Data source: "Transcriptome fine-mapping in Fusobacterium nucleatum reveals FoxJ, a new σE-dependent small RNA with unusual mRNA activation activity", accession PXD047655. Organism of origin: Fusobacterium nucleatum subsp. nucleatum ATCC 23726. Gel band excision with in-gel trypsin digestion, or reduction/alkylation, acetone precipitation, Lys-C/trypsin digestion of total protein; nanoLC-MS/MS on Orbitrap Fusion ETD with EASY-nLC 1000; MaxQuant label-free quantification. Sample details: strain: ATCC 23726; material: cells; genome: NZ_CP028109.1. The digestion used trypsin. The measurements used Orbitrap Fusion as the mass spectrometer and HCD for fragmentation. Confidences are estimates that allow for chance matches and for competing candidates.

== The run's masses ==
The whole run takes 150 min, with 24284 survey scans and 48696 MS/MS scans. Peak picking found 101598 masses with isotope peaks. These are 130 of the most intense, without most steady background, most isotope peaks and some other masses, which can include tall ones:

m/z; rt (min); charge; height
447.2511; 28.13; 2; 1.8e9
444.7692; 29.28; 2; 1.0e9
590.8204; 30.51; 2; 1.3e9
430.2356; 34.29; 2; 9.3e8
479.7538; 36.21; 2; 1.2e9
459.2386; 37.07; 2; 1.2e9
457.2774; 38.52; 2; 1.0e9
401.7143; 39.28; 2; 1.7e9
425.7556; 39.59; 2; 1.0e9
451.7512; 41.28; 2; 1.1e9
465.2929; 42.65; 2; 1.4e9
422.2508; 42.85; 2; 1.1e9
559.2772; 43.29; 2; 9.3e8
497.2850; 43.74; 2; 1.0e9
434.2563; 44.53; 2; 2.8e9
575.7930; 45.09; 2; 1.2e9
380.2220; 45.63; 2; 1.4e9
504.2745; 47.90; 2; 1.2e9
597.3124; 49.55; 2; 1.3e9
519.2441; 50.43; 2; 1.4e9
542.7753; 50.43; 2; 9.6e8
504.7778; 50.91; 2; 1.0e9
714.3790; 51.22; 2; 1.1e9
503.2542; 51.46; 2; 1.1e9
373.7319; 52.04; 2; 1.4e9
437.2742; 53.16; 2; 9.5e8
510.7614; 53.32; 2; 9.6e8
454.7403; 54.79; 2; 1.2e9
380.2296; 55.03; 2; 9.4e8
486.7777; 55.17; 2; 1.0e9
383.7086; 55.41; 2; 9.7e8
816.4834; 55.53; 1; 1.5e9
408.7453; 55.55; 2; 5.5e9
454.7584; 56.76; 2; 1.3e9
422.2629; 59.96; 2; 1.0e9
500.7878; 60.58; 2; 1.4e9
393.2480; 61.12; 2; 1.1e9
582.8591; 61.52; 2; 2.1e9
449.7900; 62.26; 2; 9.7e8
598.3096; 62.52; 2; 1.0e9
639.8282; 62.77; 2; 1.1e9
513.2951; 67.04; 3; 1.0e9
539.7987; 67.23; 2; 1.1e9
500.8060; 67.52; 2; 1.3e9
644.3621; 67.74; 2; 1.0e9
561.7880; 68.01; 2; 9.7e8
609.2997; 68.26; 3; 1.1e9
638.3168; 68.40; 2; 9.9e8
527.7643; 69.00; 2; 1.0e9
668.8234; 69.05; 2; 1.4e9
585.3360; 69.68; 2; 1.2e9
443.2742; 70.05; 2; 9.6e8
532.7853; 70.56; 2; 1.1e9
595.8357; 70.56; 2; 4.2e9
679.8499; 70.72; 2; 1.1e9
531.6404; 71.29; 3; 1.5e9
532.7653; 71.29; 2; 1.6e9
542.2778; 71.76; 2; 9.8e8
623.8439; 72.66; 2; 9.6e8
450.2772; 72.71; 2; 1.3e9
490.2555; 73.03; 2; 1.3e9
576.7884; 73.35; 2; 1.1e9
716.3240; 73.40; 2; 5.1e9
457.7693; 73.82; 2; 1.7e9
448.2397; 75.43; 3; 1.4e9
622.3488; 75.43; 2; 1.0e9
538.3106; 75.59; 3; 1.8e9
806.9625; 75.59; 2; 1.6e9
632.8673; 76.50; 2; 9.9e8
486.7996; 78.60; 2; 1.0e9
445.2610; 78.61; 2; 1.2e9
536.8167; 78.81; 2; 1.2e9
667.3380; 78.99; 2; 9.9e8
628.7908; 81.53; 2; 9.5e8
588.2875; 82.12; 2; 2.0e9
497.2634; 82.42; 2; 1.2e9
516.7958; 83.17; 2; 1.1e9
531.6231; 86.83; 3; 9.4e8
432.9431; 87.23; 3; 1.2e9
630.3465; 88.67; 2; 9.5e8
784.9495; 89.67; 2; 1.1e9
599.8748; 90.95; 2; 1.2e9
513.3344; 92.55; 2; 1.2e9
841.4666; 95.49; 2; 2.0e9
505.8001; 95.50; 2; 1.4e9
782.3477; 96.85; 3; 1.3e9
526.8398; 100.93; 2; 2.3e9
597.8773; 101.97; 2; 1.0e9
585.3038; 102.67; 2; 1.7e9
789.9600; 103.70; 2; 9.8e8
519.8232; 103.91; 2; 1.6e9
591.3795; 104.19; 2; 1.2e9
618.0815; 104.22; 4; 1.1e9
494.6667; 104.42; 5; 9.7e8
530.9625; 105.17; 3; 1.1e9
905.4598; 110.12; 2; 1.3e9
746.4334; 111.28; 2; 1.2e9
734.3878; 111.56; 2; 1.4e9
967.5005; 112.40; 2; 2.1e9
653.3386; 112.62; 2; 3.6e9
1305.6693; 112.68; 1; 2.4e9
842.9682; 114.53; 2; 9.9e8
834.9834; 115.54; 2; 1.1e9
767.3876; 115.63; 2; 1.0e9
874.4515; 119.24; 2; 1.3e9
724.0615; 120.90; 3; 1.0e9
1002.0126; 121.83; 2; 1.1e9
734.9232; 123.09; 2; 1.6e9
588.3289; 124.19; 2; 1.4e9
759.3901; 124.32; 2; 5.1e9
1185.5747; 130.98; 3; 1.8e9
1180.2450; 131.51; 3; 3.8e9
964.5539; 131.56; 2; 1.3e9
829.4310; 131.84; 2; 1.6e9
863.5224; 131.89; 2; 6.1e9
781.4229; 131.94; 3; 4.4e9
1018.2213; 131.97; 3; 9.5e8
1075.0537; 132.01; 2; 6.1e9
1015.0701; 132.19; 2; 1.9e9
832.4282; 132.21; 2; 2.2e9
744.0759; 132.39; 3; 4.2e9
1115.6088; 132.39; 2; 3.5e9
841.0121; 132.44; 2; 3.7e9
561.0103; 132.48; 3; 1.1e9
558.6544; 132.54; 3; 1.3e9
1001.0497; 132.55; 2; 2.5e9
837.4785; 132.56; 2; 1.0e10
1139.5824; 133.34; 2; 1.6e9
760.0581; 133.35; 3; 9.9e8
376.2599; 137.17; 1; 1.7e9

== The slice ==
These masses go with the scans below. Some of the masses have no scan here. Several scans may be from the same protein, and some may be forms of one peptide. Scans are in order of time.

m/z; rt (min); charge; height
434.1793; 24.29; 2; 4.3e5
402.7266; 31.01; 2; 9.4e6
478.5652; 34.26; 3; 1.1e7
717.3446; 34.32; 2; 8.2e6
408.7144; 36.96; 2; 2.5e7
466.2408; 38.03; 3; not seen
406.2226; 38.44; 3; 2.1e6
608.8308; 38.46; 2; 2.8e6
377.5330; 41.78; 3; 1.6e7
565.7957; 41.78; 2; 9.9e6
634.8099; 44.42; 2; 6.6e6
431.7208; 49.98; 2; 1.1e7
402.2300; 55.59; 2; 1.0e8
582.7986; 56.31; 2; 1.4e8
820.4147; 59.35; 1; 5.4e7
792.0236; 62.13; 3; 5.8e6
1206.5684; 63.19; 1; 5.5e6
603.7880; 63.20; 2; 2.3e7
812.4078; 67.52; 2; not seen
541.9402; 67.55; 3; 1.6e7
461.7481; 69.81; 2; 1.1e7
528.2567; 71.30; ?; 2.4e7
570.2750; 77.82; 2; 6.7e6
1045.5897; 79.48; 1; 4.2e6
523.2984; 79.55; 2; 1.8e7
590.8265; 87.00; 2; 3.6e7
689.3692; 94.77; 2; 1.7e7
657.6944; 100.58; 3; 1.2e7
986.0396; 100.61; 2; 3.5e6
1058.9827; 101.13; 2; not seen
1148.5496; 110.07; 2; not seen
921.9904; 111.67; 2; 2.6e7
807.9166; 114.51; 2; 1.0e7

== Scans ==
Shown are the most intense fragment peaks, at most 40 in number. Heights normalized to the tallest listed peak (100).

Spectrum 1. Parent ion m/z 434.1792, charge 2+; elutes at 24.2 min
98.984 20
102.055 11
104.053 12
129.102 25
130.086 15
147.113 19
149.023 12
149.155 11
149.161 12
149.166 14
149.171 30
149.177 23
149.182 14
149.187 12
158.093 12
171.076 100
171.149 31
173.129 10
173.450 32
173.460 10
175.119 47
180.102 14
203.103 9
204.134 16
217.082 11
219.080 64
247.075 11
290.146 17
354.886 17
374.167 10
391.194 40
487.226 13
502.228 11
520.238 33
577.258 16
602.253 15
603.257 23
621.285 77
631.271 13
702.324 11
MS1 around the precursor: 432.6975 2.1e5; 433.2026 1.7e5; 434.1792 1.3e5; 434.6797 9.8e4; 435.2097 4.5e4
ID: DMTESER
Confidence: 0.80
Next best: n/a
Matched peaks: 621.285 (y5); 219.080 (a2); 175.119 (y1); 391.194 (y3); 520.238 (y4); 158.093 (y1-NH3); 104.053 (immonium M); 502.228 (y4-H2O); 102.055 (immonium E); 247.075 (b2); 374.167 (y3-NH3)

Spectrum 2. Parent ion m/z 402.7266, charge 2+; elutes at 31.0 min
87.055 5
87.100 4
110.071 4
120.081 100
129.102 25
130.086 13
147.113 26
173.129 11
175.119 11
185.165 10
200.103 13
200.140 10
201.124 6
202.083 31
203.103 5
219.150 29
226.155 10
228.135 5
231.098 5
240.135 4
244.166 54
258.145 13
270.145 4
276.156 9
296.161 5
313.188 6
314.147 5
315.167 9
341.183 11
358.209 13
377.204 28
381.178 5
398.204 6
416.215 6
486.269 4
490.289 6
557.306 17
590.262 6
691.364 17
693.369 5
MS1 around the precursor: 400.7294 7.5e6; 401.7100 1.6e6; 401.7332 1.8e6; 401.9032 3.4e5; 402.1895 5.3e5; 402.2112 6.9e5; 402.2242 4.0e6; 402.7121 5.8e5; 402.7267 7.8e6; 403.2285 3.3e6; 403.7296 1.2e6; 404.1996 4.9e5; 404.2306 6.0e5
ID: ISNITEK
Confidence: 0.95
Next best: n/a
Matched peaks: 377.204 (y3); 147.113 (y1); 129.102 (y1-H2O); 691.364 (y6); 130.086 (y1-NH3); 258.145 (y2-H2O); 173.129 (a2); 276.156 (y2); 315.167 (b3); 201.124 (b2); 416.215 (int(SNIT)); 490.289 (y4); 87.055 (immonium N)

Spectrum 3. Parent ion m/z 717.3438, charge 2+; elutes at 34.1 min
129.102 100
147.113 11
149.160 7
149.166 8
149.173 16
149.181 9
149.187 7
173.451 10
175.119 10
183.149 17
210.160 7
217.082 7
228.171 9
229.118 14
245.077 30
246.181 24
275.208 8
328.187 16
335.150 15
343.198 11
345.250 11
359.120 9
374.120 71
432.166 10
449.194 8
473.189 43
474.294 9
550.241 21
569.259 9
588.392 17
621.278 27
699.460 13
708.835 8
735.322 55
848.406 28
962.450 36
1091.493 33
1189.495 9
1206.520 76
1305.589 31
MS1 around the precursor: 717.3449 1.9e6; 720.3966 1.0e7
ID: KVDENLNATNC(+57.02)R
Confidence: 0.99
Next best: n/a
Matched peaks: 1206.520 (y10); 735.322 (y6); 962.450 (y8); 1091.493 (y9); 1305.589 (y11); 245.077 (int(DE)); 848.406 (y7); 621.278 (y5); 550.241 (y4); 335.150 (y2); 343.198 (b3); 175.119 (y1); 432.166 (y3-NH3); 1189.495 (y10-NH3); 228.171 (b2); 359.120 (int(DEN)); 569.259 (b5-NH3); 449.194 (y3); 708.835 (parent-NH3 2+); 210.160 (b2-H2O); 217.082 (int(DE-CO))

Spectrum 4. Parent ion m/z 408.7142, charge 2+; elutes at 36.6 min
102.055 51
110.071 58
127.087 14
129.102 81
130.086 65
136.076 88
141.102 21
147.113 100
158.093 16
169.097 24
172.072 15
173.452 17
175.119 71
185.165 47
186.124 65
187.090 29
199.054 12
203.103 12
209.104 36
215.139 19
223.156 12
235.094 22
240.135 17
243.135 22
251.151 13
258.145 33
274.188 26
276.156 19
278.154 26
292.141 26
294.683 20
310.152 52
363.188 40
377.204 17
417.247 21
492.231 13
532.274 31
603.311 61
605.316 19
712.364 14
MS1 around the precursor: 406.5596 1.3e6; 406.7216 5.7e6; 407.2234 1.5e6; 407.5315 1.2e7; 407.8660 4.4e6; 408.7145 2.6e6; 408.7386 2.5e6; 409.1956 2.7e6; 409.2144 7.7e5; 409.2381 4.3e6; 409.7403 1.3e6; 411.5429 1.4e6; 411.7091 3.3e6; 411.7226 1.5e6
ID: NVGELER
Confidence: 0.45
Next best: n/a
Matched peaks: 175.119 (y1); 186.124 (a2); 603.311 (y5); 102.055 (immonium E); 417.247 (y3); 158.093 (y1-NH3)

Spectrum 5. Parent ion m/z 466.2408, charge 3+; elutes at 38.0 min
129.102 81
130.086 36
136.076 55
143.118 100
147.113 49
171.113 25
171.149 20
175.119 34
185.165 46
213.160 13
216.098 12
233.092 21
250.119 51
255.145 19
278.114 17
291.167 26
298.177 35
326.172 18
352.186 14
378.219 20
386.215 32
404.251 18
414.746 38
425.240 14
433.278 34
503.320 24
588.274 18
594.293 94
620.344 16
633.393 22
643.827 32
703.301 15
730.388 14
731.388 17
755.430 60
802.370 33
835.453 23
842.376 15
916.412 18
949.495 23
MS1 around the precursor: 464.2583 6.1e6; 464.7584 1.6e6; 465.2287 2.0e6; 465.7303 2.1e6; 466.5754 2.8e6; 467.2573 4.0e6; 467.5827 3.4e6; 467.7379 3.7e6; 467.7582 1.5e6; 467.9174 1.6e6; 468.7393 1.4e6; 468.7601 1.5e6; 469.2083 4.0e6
ID: AVNYNSDSIGTKK
Confidence: 0.99
Next best: n/a
Matched peaks: 143.118 (a2); 129.102 (y1-H2O); 136.076 (immonium Y); 147.113 (y1); 130.086 (y1-NH3); 433.278 (y4); 171.113 (b2); 835.453 (y8); 949.495 (y9); 633.393 (y6); 731.388 (y7-NH3)

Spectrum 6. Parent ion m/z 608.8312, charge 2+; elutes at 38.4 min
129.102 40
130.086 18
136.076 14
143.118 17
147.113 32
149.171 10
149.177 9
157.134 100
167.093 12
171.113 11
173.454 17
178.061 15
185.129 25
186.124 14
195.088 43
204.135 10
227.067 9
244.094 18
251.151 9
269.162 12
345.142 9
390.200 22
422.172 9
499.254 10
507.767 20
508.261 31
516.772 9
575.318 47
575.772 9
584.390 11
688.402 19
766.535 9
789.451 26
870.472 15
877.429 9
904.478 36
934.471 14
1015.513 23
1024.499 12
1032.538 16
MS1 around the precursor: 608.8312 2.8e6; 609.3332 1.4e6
ID: AIQDTLGKNEK
Confidence: 0.99
Next best: n/a
Matched peaks: 157.134 (a2); 575.318 (y5); 129.102 (y1-H2O); 904.478 (y8); 147.113 (y1); 508.261 (y9-NH3 2+); 789.451 (y7); 185.129 (b2); 1015.513 (y9-NH3); 390.200 (y3); 507.767 (y9-H2O 2+); 688.402 (y6); 130.086 (y1-NH3); 244.094 (int(QD)); 143.118 (int(LG-CO)); 1032.538 (y9); 186.124 (int(GK)); 171.113 (int(LG)); 516.772 (y9 2+); 345.142 (int(QDT))

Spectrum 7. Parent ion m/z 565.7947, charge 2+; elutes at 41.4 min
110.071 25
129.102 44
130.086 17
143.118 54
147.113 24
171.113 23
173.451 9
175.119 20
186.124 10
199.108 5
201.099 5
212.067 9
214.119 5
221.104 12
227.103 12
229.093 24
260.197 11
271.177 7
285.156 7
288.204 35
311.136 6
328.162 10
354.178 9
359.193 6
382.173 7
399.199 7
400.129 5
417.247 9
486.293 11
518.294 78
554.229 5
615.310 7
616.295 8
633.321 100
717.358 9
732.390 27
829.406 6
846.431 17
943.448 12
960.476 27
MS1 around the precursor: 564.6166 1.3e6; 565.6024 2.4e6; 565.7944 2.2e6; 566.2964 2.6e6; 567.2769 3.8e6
ID: IGKDPNFPDK
Confidence: 0.90
Next best: n/a
Matched peaks: 143.118 (a2); 129.102 (y1-H2O); 960.476 (y8); 147.113 (y1); 171.113 (b2); 130.086 (y1-NH3); 943.448 (y8-NH3); 717.358 (y6); 359.193 (y3)

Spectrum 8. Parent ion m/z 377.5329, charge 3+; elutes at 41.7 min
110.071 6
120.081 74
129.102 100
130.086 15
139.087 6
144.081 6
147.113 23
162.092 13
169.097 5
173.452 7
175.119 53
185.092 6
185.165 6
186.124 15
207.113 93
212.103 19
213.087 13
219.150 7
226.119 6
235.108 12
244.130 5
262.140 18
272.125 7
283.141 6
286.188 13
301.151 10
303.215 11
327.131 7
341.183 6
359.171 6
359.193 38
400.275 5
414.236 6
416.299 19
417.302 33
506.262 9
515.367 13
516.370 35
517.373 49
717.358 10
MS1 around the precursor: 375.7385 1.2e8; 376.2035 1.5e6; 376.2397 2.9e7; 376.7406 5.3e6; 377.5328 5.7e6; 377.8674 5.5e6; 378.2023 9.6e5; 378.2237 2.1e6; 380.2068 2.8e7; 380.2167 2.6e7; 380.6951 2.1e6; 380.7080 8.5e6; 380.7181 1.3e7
Same neutral mass as scan 7, in a different charge state and at about the same time. The peaks in common include that scan's y1, y3 and y6.
ID: IGKDPNFPDK
Confidence: 0.99
Next best: n/a
Matched peaks: 129.102 (y1-H2O); 120.081 (immonium F); 359.193 (y3); 147.113 (y1); 262.140 (y2); 130.086 (y1-NH3); 301.151 (int(GKD)); 717.358 (y6); 506.262 (y4); 327.131 (int(DPN)); 359.171 (int(PNF)); 414.236 (b4); 341.183 (y3-H2O); 244.130 (y2-H2O)

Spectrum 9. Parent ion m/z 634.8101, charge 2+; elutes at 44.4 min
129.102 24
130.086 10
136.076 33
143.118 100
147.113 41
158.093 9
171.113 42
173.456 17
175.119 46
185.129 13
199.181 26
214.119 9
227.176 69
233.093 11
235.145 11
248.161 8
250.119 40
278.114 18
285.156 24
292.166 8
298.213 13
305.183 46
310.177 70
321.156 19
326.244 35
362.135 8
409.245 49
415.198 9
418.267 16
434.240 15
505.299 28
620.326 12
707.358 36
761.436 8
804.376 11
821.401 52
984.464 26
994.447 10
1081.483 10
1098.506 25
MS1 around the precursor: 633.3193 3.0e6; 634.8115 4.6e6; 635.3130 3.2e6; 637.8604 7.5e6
Compared with scan 5, this peptide measures about 128.09 Da lighter. The peaks in common include scan 5's b2 and y1. Moved by the same mass: scan 5's y4 to 305.183 (y3 here), y6 to 505.299 (y5 here), y8 to 707.358 (y7 here), y9 to 821.401 (y8 here).
ID: AVNYNSDSIGTK
Confidence: 0.99
Next best: n/a
Matched peaks: 143.118 (a2); 821.401 (y8); 305.183 (y3); 171.113 (b2); 147.113 (y1); 250.119 (int(NY-CO)); 707.358 (y7); 136.076 (immonium Y); 505.299 (y5); 984.464 (y9); 1098.506 (y10); 129.102 (y1-H2O); 285.156 (b3); 278.114 (int(NY)); 418.267 (y4); 620.326 (y6); 804.376 (y8-NH3); 130.086 (y1-NH3); 1081.483 (y10-NH3); 214.119 (int(VN)); 248.161 (y2)

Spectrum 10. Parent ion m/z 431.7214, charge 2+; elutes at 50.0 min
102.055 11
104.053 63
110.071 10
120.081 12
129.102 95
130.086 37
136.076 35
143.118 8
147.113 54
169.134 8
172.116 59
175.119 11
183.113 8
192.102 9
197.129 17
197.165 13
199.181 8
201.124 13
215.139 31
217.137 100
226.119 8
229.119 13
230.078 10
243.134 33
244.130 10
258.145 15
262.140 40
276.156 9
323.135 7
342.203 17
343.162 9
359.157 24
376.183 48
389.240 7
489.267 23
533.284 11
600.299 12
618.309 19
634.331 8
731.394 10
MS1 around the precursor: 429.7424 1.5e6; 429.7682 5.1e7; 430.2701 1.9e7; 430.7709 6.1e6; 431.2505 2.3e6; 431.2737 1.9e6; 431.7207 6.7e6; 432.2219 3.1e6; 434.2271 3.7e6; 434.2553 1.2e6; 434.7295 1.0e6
ID: MLEINDK
Confidence: 0.99
Next best: n/a
Matched peaks: 217.137 (a2); 129.102 (y1-H2O); 104.053 (immonium M); 147.113 (y1); 376.183 (y3); 262.140 (y2); 130.086 (y1-NH3); 243.134 (int(LE)); 215.139 (int(LE-CO)); 359.157 (y3-NH3); 489.267 (y4); 618.309 (y5); 600.299 (y5-H2O); 102.055 (immonium E); 244.130 (y2-H2O); 731.394 (y6); 230.078 (int(ND)); 343.162 (int(IND))

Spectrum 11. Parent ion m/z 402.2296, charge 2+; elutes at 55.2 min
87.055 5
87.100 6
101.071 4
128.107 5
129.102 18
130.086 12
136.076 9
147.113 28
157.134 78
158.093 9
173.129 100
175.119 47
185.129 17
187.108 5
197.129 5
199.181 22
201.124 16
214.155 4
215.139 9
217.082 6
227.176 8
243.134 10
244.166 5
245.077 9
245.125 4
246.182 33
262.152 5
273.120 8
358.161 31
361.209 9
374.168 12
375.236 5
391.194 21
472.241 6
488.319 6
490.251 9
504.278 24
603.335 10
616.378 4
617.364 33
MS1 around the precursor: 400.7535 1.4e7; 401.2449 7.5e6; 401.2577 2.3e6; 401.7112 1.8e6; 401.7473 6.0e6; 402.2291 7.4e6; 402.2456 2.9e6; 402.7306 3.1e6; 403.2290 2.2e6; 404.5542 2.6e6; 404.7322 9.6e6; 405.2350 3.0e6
ID: SLIEDVK
Confidence: 0.98
Next best: n/a
Matched peaks: 173.129 (a2); 246.182 (y2); 358.161 (int(IED)); 147.113 (y1); 129.102 (y1-H2O); 201.124 (b2); 130.086 (y1-NH3); 603.335 (y5); 490.251 (y4); 361.209 (y3); 472.241 (y4-H2O)

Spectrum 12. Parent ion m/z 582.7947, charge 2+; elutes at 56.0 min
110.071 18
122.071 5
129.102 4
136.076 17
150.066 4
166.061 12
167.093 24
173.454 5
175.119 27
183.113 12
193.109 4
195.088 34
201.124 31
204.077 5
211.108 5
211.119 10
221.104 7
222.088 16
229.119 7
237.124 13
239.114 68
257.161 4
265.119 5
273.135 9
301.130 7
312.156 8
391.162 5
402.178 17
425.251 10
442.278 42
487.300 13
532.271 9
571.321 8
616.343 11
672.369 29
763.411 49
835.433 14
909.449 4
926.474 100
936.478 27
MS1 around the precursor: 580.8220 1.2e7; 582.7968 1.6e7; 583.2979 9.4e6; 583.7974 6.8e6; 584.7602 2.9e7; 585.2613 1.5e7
ID: THYFENVVR
Confidence: 0.99
Next best: n/a
Matched peaks: 926.474 (y7); 239.114 (b2); 763.411 (y6); 175.119 (y1); 110.071 (immonium H); 402.178 (b3); 136.076 (immonium Y); 487.300 (y4); 616.343 (y5); 211.119 (a2); 532.271 (y8 2+); 273.135 (int(HY-CO)); 301.130 (int(HY)); 221.104 (b2-H2O); 391.162 (int(FEN)); 257.161 (y2-NH3); 909.449 (y7-NH3)

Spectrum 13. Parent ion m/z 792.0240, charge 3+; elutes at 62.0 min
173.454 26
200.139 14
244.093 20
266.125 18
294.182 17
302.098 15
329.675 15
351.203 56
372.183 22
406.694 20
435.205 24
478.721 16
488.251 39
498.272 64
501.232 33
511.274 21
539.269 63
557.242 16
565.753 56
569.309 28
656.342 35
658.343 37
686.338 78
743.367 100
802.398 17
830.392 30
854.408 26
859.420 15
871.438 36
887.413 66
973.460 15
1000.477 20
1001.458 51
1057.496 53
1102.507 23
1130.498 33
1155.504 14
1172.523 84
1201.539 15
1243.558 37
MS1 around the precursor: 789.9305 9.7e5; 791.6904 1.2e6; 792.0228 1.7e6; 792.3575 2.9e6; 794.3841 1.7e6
ID: unassigned

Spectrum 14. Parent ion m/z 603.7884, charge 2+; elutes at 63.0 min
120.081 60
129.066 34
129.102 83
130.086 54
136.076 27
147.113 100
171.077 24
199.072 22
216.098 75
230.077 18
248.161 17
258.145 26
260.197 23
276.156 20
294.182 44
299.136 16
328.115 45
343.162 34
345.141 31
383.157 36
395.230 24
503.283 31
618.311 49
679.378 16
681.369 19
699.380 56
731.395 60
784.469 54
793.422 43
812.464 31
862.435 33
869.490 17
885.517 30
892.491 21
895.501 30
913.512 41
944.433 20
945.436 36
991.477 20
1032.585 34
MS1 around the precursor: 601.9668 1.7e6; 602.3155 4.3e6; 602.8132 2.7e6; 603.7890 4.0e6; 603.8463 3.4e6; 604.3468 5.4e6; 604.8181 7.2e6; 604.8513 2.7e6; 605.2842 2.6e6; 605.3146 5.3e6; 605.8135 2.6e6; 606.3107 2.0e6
ID: TNEMIDNLEK
Confidence: 0.99
Next best: n/a
Matched peaks: 147.113 (y1); 129.102 (y1-H2O); 216.098 (b2); 731.395 (y6); 130.086 (y1-NH3); 618.311 (y5); 328.115 (b3-NH3); 343.162 (int(IDN)); 862.435 (y7); 503.283 (y4); 345.141 (b3); 258.145 (y2-H2O); 199.072 (b2-NH3); 276.156 (y2); 991.477 (y8)
Probably mixed in: RLPGTSSITFK/2 at m/z 603.85, with 294.182 (y2); 395.230 (y3); 699.380 (b7); 812.464 (b8); 913.512 (b9)

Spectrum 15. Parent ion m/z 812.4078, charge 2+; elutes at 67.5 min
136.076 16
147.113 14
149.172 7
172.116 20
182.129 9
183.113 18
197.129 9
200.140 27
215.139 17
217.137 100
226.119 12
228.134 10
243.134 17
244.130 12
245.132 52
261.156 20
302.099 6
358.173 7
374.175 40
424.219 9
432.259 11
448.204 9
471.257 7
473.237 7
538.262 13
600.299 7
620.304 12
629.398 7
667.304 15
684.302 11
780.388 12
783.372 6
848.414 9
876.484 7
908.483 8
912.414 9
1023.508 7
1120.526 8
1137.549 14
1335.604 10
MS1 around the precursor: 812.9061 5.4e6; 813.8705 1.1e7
Compared with scan 10, the neutral mass is about 761.37 Da heavier. Recurring here: scan 10's y1. Moved by the same mass: scan 10's y2 to 1023.508 (y8 here), y3 to 1137.549 (y9 here).
ID: MLEINDKIENYNK
Confidence: 0.99
Next best: n/a
Matched peaks: 217.137 (a2); 245.132 (b2); 374.175 (b3); 200.140 (int(IN-CO)); 261.156 (y2); 243.134 (int(LE)); 215.139 (int(LE-CO)); 136.076 (immonium Y); 667.304 (y5); 1137.549 (y9); 147.113 (y1); 538.262 (y4); 780.388 (y6); 244.130 (y2-NH3); 228.134 (int(IN)); 424.219 (y3); 908.483 (y7); 1120.526 (y9-NH3); 471.257 (int(INDK)); 358.173 (int(NDK)); 1023.508 (y8)

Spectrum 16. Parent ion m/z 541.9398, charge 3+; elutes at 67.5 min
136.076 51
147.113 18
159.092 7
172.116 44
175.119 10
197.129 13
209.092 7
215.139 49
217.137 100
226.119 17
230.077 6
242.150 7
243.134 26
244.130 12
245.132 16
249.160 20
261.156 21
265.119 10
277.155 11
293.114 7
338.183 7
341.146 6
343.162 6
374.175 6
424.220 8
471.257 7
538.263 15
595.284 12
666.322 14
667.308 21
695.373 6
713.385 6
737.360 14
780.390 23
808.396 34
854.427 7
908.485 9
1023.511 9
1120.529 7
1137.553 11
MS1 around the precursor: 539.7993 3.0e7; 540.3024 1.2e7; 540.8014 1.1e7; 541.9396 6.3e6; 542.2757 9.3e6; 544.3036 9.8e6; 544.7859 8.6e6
The same neutral mass as scan 15, at another charge and at about the same time. Shared peaks include that scan's y2, y3, y4, y5, y6, y7, y8 and y9.
ID: MLEINDKIENYNK
Confidence: 0.99
Next best: n/a
Matched peaks: 217.137 (a2); 136.076 (immonium Y); 215.139 (int(LE-CO)); 243.134 (int(LE)); 780.390 (y6); 667.308 (y5); 261.156 (y2); 147.113 (y1); 245.132 (b2); 538.263 (y4); 244.130 (y2-NH3); 1137.553 (y9); 908.485 (y7); 1023.511 (y8); 424.220 (y3); 1120.529 (y9-NH3); 471.257 (int(INDK)); 343.162 (int(IND)); 230.077 (int(ND)); 374.175 (b3)

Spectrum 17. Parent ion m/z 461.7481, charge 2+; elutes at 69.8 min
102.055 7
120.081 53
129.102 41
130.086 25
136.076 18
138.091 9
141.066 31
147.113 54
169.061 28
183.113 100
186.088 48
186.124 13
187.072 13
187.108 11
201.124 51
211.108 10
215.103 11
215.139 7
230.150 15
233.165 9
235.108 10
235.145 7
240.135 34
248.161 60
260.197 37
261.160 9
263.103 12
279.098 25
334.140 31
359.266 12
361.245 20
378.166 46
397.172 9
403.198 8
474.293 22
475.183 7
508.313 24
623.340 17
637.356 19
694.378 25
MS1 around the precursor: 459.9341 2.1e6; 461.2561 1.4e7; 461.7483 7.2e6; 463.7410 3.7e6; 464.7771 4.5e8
ID: EVADFLTK
Confidence: 0.99
Next best: n/a
Matched peaks: 248.161 (y2); 147.113 (y1); 120.081 (immonium F); 201.124 (a2); 129.102 (y1-H2O); 334.140 (int(ADF)); 130.086 (y1-NH3); 694.378 (y6); 508.313 (y4); 361.245 (y3); 623.340 (y5); 230.150 (y2-H2O); 211.108 (b2-H2O); 397.172 (b4-H2O); 102.055 (a1)

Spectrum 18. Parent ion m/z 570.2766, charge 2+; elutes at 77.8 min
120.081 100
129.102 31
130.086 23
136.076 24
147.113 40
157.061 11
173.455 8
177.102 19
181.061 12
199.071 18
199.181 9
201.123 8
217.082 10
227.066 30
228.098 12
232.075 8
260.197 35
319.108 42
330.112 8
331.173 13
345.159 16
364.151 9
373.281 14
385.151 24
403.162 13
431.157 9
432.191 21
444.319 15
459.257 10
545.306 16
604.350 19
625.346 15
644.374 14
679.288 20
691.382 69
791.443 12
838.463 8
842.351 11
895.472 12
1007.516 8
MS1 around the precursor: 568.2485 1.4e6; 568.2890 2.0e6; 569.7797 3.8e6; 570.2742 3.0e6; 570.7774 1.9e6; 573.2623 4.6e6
ID: EDGFSC(+57.02)ALLK
Confidence: 0.99
Next best: n/a
Matched peaks: 120.081 (immonium F); 691.382 (y6); 319.108 (int(SC(+57.02)A)); 147.113 (y1); 260.197 (y2); 129.102 (y1-H2O); 227.066 (b2-H2O); 130.086 (y1-NH3); 432.191 (int(SC(+57.02)AL)); 604.350 (y5); 345.159 (int(C(+57.02)AL)); 444.319 (y4); 373.281 (y3); 895.472 (y8); 217.082 (a2); 431.157 (b4-H2O); 232.075 (int(C(+57.02)A))

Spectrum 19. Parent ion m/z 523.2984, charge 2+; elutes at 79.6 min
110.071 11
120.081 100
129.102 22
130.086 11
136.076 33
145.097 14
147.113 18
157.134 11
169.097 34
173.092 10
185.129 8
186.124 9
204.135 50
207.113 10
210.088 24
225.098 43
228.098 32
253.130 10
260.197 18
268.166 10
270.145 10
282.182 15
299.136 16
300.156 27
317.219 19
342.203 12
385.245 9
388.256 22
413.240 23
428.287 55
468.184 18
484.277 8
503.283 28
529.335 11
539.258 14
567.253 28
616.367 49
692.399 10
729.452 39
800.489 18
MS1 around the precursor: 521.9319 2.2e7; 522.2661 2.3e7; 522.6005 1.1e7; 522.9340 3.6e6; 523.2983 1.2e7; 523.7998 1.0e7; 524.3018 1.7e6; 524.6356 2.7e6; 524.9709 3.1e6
ID: GSTALLDAIGK
Confidence: 0.99
Next best: n/a
Matched peaks: 204.135 (y2); 616.367 (y6); 729.452 (y7); 228.098 (b3-H2O); 503.283 (y5); 300.156 (int(LDA)); 413.240 (int(ALLD)); 129.102 (y1-H2O); 388.256 (y4); 317.219 (y3); 147.113 (y1); 800.489 (y8); 299.136 (b4-H2O); 342.203 (int(LLD)); 130.086 (y1-NH3); 186.124 (y2-H2O)

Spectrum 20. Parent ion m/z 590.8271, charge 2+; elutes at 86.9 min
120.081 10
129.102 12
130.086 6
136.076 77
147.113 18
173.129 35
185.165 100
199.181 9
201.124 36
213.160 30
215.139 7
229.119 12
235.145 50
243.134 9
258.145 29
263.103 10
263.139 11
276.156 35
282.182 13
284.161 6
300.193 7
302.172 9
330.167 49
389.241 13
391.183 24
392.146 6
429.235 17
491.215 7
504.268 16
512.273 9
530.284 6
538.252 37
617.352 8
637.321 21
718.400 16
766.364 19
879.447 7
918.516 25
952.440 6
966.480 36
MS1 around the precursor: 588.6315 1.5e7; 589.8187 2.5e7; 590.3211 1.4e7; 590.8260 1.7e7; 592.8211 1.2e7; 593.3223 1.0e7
ID: VYSLTIDLEK
Confidence: 0.99
Next best: n/a
Matched peaks: 136.076 (immonium Y); 235.145 (a2); 330.167 (int(TID)); 276.156 (y2); 258.145 (y2-H2O); 918.516 (y8); 147.113 (y1); 504.268 (y4); 718.400 (y6); 389.241 (y3); 129.102 (y1-H2O); 263.139 (b2); 302.172 (int(SLT)); 617.352 (y5); 284.161 (int(SLT-H2O)); 130.086 (y1-NH3)
Probably mixed in: IVSIEVFDEK/2 at m/z 589.82, with 213.160 (b2); 300.193 (b3); 391.183 (y3); 538.252 (y4); 637.321 (y5); 766.364 (y6); 879.447 (y7); 966.480 (y8)

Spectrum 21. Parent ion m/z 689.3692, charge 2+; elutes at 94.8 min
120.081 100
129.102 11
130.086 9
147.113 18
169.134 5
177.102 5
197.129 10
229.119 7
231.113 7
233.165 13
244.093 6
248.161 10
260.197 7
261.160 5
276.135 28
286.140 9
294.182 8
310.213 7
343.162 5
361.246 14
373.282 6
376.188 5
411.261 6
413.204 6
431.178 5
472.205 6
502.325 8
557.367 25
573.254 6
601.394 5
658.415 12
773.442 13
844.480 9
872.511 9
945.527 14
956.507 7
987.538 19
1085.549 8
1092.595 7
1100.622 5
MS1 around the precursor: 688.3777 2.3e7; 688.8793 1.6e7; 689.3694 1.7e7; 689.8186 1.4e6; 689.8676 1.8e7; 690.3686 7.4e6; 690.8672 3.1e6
ID: GDIFTNEVEIIK
Confidence: 0.99
Next best: n/a
Matched peaks: 120.081 (immonium F); 147.113 (y1); 945.527 (y8); 233.165 (int(IF-CO)); 129.102 (y1-H2O); 286.140 (b3); 130.086 (y1-NH3); 844.480 (y7); 502.325 (y4); 1092.595 (y9); 229.119 (int(DI)); 260.197 (y2); 472.205 (int(NEVE)); 244.093 (int(NE)); 373.282 (y3); 376.188 (int(DIF)); 601.394 (y5); 343.162 (int(NEV)); 261.160 (int(IF))
Probably mixed in: AGFLDVDTPVLTK/2 at m/z 688.38, with 248.161 (y2); 276.135 (b3); 361.246 (y3); 557.367 (y5); 658.415 (y6); 773.442 (y7); 872.511 (y8); 987.538 (y9); 1100.622 (y10)

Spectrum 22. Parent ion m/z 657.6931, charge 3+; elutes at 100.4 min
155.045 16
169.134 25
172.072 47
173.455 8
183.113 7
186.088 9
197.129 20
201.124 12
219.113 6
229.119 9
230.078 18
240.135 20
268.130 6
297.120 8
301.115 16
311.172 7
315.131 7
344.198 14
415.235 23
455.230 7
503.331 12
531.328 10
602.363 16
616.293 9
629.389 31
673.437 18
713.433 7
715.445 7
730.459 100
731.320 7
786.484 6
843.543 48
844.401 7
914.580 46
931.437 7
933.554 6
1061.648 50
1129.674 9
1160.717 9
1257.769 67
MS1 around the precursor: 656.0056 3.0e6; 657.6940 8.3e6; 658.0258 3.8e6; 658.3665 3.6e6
ID: GNLDNAEPVFAIGGLSLRK
Confidence: 0.99
Next best: n/a
Matched peaks: 730.459 (y7); 1257.769 (y12); 1061.648 (y10); 843.543 (y8); 172.072 (b2); 914.580 (y9); 629.389 (y12 2+); 169.134 (int(PV-CO)); 415.235 (int(PVFA)); 197.129 (int(PV)); 230.078 (int(DN)); 673.437 (y6); 301.115 (int(DNA)); 155.045 (b2-NH3); 344.198 (int(PVF)); 201.124 (int(LS)); 503.331 (y4); 531.328 (y10 2+); 229.119 (int(LD)); 186.088 (int(NA)); 1160.717 (y11); 297.120 (int(NAE-H2O)); 183.113 (int(LS-H2O)); 713.433 (y7-NH3); 315.131 (int(NAE)); 219.113 (int(FA)); 268.130 (b3-NH3)

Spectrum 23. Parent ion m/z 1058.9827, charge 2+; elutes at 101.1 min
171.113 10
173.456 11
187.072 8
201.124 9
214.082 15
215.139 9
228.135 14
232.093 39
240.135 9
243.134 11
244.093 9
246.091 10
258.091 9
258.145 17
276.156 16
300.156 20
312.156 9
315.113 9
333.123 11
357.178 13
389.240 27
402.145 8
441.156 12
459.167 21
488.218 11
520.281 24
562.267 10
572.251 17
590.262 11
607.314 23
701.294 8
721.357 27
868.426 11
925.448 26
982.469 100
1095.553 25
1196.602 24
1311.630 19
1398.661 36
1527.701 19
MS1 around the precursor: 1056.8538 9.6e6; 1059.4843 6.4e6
ID: SGSMGGLESDTIGGFNSMLEK
Confidence: 0.99
Next best: n/a
Matched peaks: 982.469 (y9); 232.093 (b3); 1398.661 (y13); 721.357 (y6); 389.240 (y3); 925.448 (y8); 1095.553 (y10); 1196.602 (y11); 520.281 (y4); 607.314 (y5); 459.167 (b6-H2O); 300.156 (int(GLE)); 1527.701 (y14); 1311.630 (y12); 258.145 (y2-H2O); 572.251 (b7-H2O); 276.156 (y2); 214.082 (b3-H2O); 228.135 (int(GGL)); 357.178 (int(GGLE)); 333.123 (int(NSM)); 868.426 (y7); 243.134 (int(LE)); 590.262 (b7); 171.113 (int(GL)); 246.091 (int(MGG)); 562.267 (a7); 215.139 (int(TI)); 315.113 (int(NSM-H2O)); 402.145 (b5-H2O); 701.294 (b8-H2O)

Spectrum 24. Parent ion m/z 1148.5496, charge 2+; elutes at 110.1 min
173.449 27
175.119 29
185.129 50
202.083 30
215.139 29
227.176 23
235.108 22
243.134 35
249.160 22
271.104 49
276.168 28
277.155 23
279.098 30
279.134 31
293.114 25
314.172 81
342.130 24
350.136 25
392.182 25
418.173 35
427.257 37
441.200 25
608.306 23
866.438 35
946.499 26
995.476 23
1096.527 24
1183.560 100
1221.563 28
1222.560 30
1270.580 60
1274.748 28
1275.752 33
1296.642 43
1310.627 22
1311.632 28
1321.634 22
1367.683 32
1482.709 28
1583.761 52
ID: NSSFYLTDAISTESFINETR via the M+1 peak
Confidence: 0.99
Next best: n/a
Matched peaks: 1183.560 (y10); 1583.761 (y14); 271.104 (b3-H2O); 1296.642 (y11); 418.173 (b4-H2O); 866.438 (y7); 1367.683 (y12); 202.083 (b2); 175.119 (y1); 1482.709 (y13); 276.168 (y2); 1096.527 (y9); 995.476 (y8)

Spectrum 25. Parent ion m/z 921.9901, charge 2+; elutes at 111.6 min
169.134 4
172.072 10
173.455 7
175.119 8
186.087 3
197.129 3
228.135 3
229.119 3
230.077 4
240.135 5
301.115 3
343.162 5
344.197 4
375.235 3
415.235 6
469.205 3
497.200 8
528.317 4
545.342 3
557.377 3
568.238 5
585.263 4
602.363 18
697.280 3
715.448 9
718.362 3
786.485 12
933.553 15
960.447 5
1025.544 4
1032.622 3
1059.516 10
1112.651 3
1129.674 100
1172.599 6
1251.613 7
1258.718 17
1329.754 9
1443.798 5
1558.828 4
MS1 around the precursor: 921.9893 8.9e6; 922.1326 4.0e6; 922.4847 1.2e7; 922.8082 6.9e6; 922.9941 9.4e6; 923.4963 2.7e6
Compared with scan 22, this peptide measures about 128.09 Da lighter. Recurring here: that scan's b2. Moved by the same mass: that scan's y4 to 375.235 (y3 here), y6 to 545.342 (y5 here), y7 to 602.363 (y6 here), y8 to 715.448 (y7 here), y9 to 786.485 (y8 here).
ID: GNLDNAEPVFAIGGLSLR
Confidence: 0.99
Next best: n/a
Matched peaks: 1129.674 (y11); 602.363 (y6); 1258.718 (y12); 933.553 (y9); 786.485 (y8); 172.072 (b2); 1329.754 (y13); 715.448 (y7); 175.119 (y1); 497.200 (b5-NH3); 415.235 (int(PVFA)); 1443.798 (y14); 568.238 (b6-NH3); 343.162 (int(NLD)); 528.317 (y5-NH3); 169.134 (int(PV-CO)); 1558.828 (y15); 230.077 (int(DN)); 585.263 (b6); 344.197 (int(PVF)); 229.119 (int(LD)); 1032.622 (y10); 301.115 (int(DNA)); 197.129 (int(PV)); 545.342 (y5); 186.087 (int(NA)); 228.135 (int(NL)); 375.235 (y3); 1112.651 (y11-NH3); 697.280 (b7-NH3)

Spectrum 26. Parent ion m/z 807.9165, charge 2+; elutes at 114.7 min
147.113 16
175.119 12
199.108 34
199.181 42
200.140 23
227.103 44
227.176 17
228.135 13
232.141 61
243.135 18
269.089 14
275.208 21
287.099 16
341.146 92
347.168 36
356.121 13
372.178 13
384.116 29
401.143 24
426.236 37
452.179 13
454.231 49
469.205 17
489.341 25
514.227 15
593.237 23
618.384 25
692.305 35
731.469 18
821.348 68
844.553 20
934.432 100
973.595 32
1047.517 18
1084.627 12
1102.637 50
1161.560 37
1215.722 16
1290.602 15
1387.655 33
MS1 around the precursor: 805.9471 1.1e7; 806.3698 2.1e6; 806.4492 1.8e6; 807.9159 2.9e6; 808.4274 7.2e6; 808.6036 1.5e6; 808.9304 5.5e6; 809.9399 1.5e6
ID: no peptide assigned

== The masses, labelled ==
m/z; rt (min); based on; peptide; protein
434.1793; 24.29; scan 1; DMTESER (uncertain); Adhesion protein FadA (D5RFW0), if the peptide is right
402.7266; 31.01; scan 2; ISNITEK; von Willebrand factor type A domain protein (D5RAG7)
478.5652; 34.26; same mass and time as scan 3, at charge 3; KVDENLNATNC(+57.02)R; cst2
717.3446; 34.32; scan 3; KVDENLNATNC(+57.02)R; cst2
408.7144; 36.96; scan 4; NVGELER (only a guess); Adhesion protein FadA (D5RFW0), if the peptide is right
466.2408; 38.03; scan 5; AVNYNSDSIGTKK; von Willebrand factor type A domain protein (D5RAG7)
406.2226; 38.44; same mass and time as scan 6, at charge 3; AIQDTLGKNEK; von Willebrand factor type A domain protein (D5RAG7)
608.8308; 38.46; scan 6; AIQDTLGKNEK; von Willebrand factor type A domain protein (D5RAG7)
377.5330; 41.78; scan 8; IGKDPNFPDK; cst2
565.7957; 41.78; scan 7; IGKDPNFPDK; cst2
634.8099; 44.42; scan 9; AVNYNSDSIGTK; von Willebrand factor type A domain protein (D5RAG7)
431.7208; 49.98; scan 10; MLEINDK; Adhesion protein FadA (D5RFW0)
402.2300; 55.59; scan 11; SLIEDVK; cst2
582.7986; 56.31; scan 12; THYFENVVR; cst2
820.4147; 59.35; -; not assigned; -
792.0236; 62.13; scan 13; not assigned; -
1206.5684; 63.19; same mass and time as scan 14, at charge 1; TNEMIDNLEK; Adhesion protein FadA (D5RFW0)
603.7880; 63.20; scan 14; TNEMIDNLEK; Adhesion protein FadA (D5RFW0)
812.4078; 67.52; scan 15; MLEINDKIENYNK; Adhesion protein FadA (D5RFW0)
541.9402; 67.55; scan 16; MLEINDKIENYNK; Adhesion protein FadA (D5RFW0)
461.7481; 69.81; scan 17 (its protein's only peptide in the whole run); EVADFLTK; DUF1904 domain-containing protein (D5RBK4) (rests on one peptide)
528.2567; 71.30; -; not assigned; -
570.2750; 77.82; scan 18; EDGFSC(+57.02)ALLK; cst2
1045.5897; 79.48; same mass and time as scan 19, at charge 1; GSTALLDAIGK; von Willebrand factor type A domain protein (D5RAG7)
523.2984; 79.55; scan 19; GSTALLDAIGK; von Willebrand factor type A domain protein (D5RAG7)
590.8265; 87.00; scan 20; VYSLTIDLEK; cst2
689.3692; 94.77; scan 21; GDIFTNEVEIIK; cst2
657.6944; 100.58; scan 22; GNLDNAEPVFAIGGLSLRK; cst2
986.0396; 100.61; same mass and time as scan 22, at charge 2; GNLDNAEPVFAIGGLSLRK; cst2
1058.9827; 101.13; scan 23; SGSMGGLESDTIGGFNSMLEK; von Willebrand factor type A domain protein (D5RAG7)
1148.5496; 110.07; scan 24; NSSFYLTDAISTESFINETR via the M+1 peak; cst2
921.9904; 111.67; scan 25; GNLDNAEPVFAIGGLSLR; cst2
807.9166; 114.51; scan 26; not assigned; -

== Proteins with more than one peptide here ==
- Scans 2, 5, 6, 9, 19 and 23: 6 peptides of von Willebrand factor type A domain protein (HMPREF0397_0202, D5RAG7). These scans cover residues 43-63, 94-100, 106-116, 123-133 and 196-208 of its 244 residues.
- Scans 3, 7, 8, 11, 12, 18, 20, 21, 22, 24 and 25: 10 peptides of CRISPR-associated regulatory protein, DevR family (cst2, D5RD29). These scans cover residues 71-82, 99-118, 165-184, 211-238, 255-276 and 289-295 of its 300 residues.
- Scans 10, 14, 15 and 16: 3 peptides of Adhesion protein FadA (HMPREF0397_2095, D5RFW0). These scans cover residues 102-124 of its 135 residues. Scans 1 and 4 may belong here too.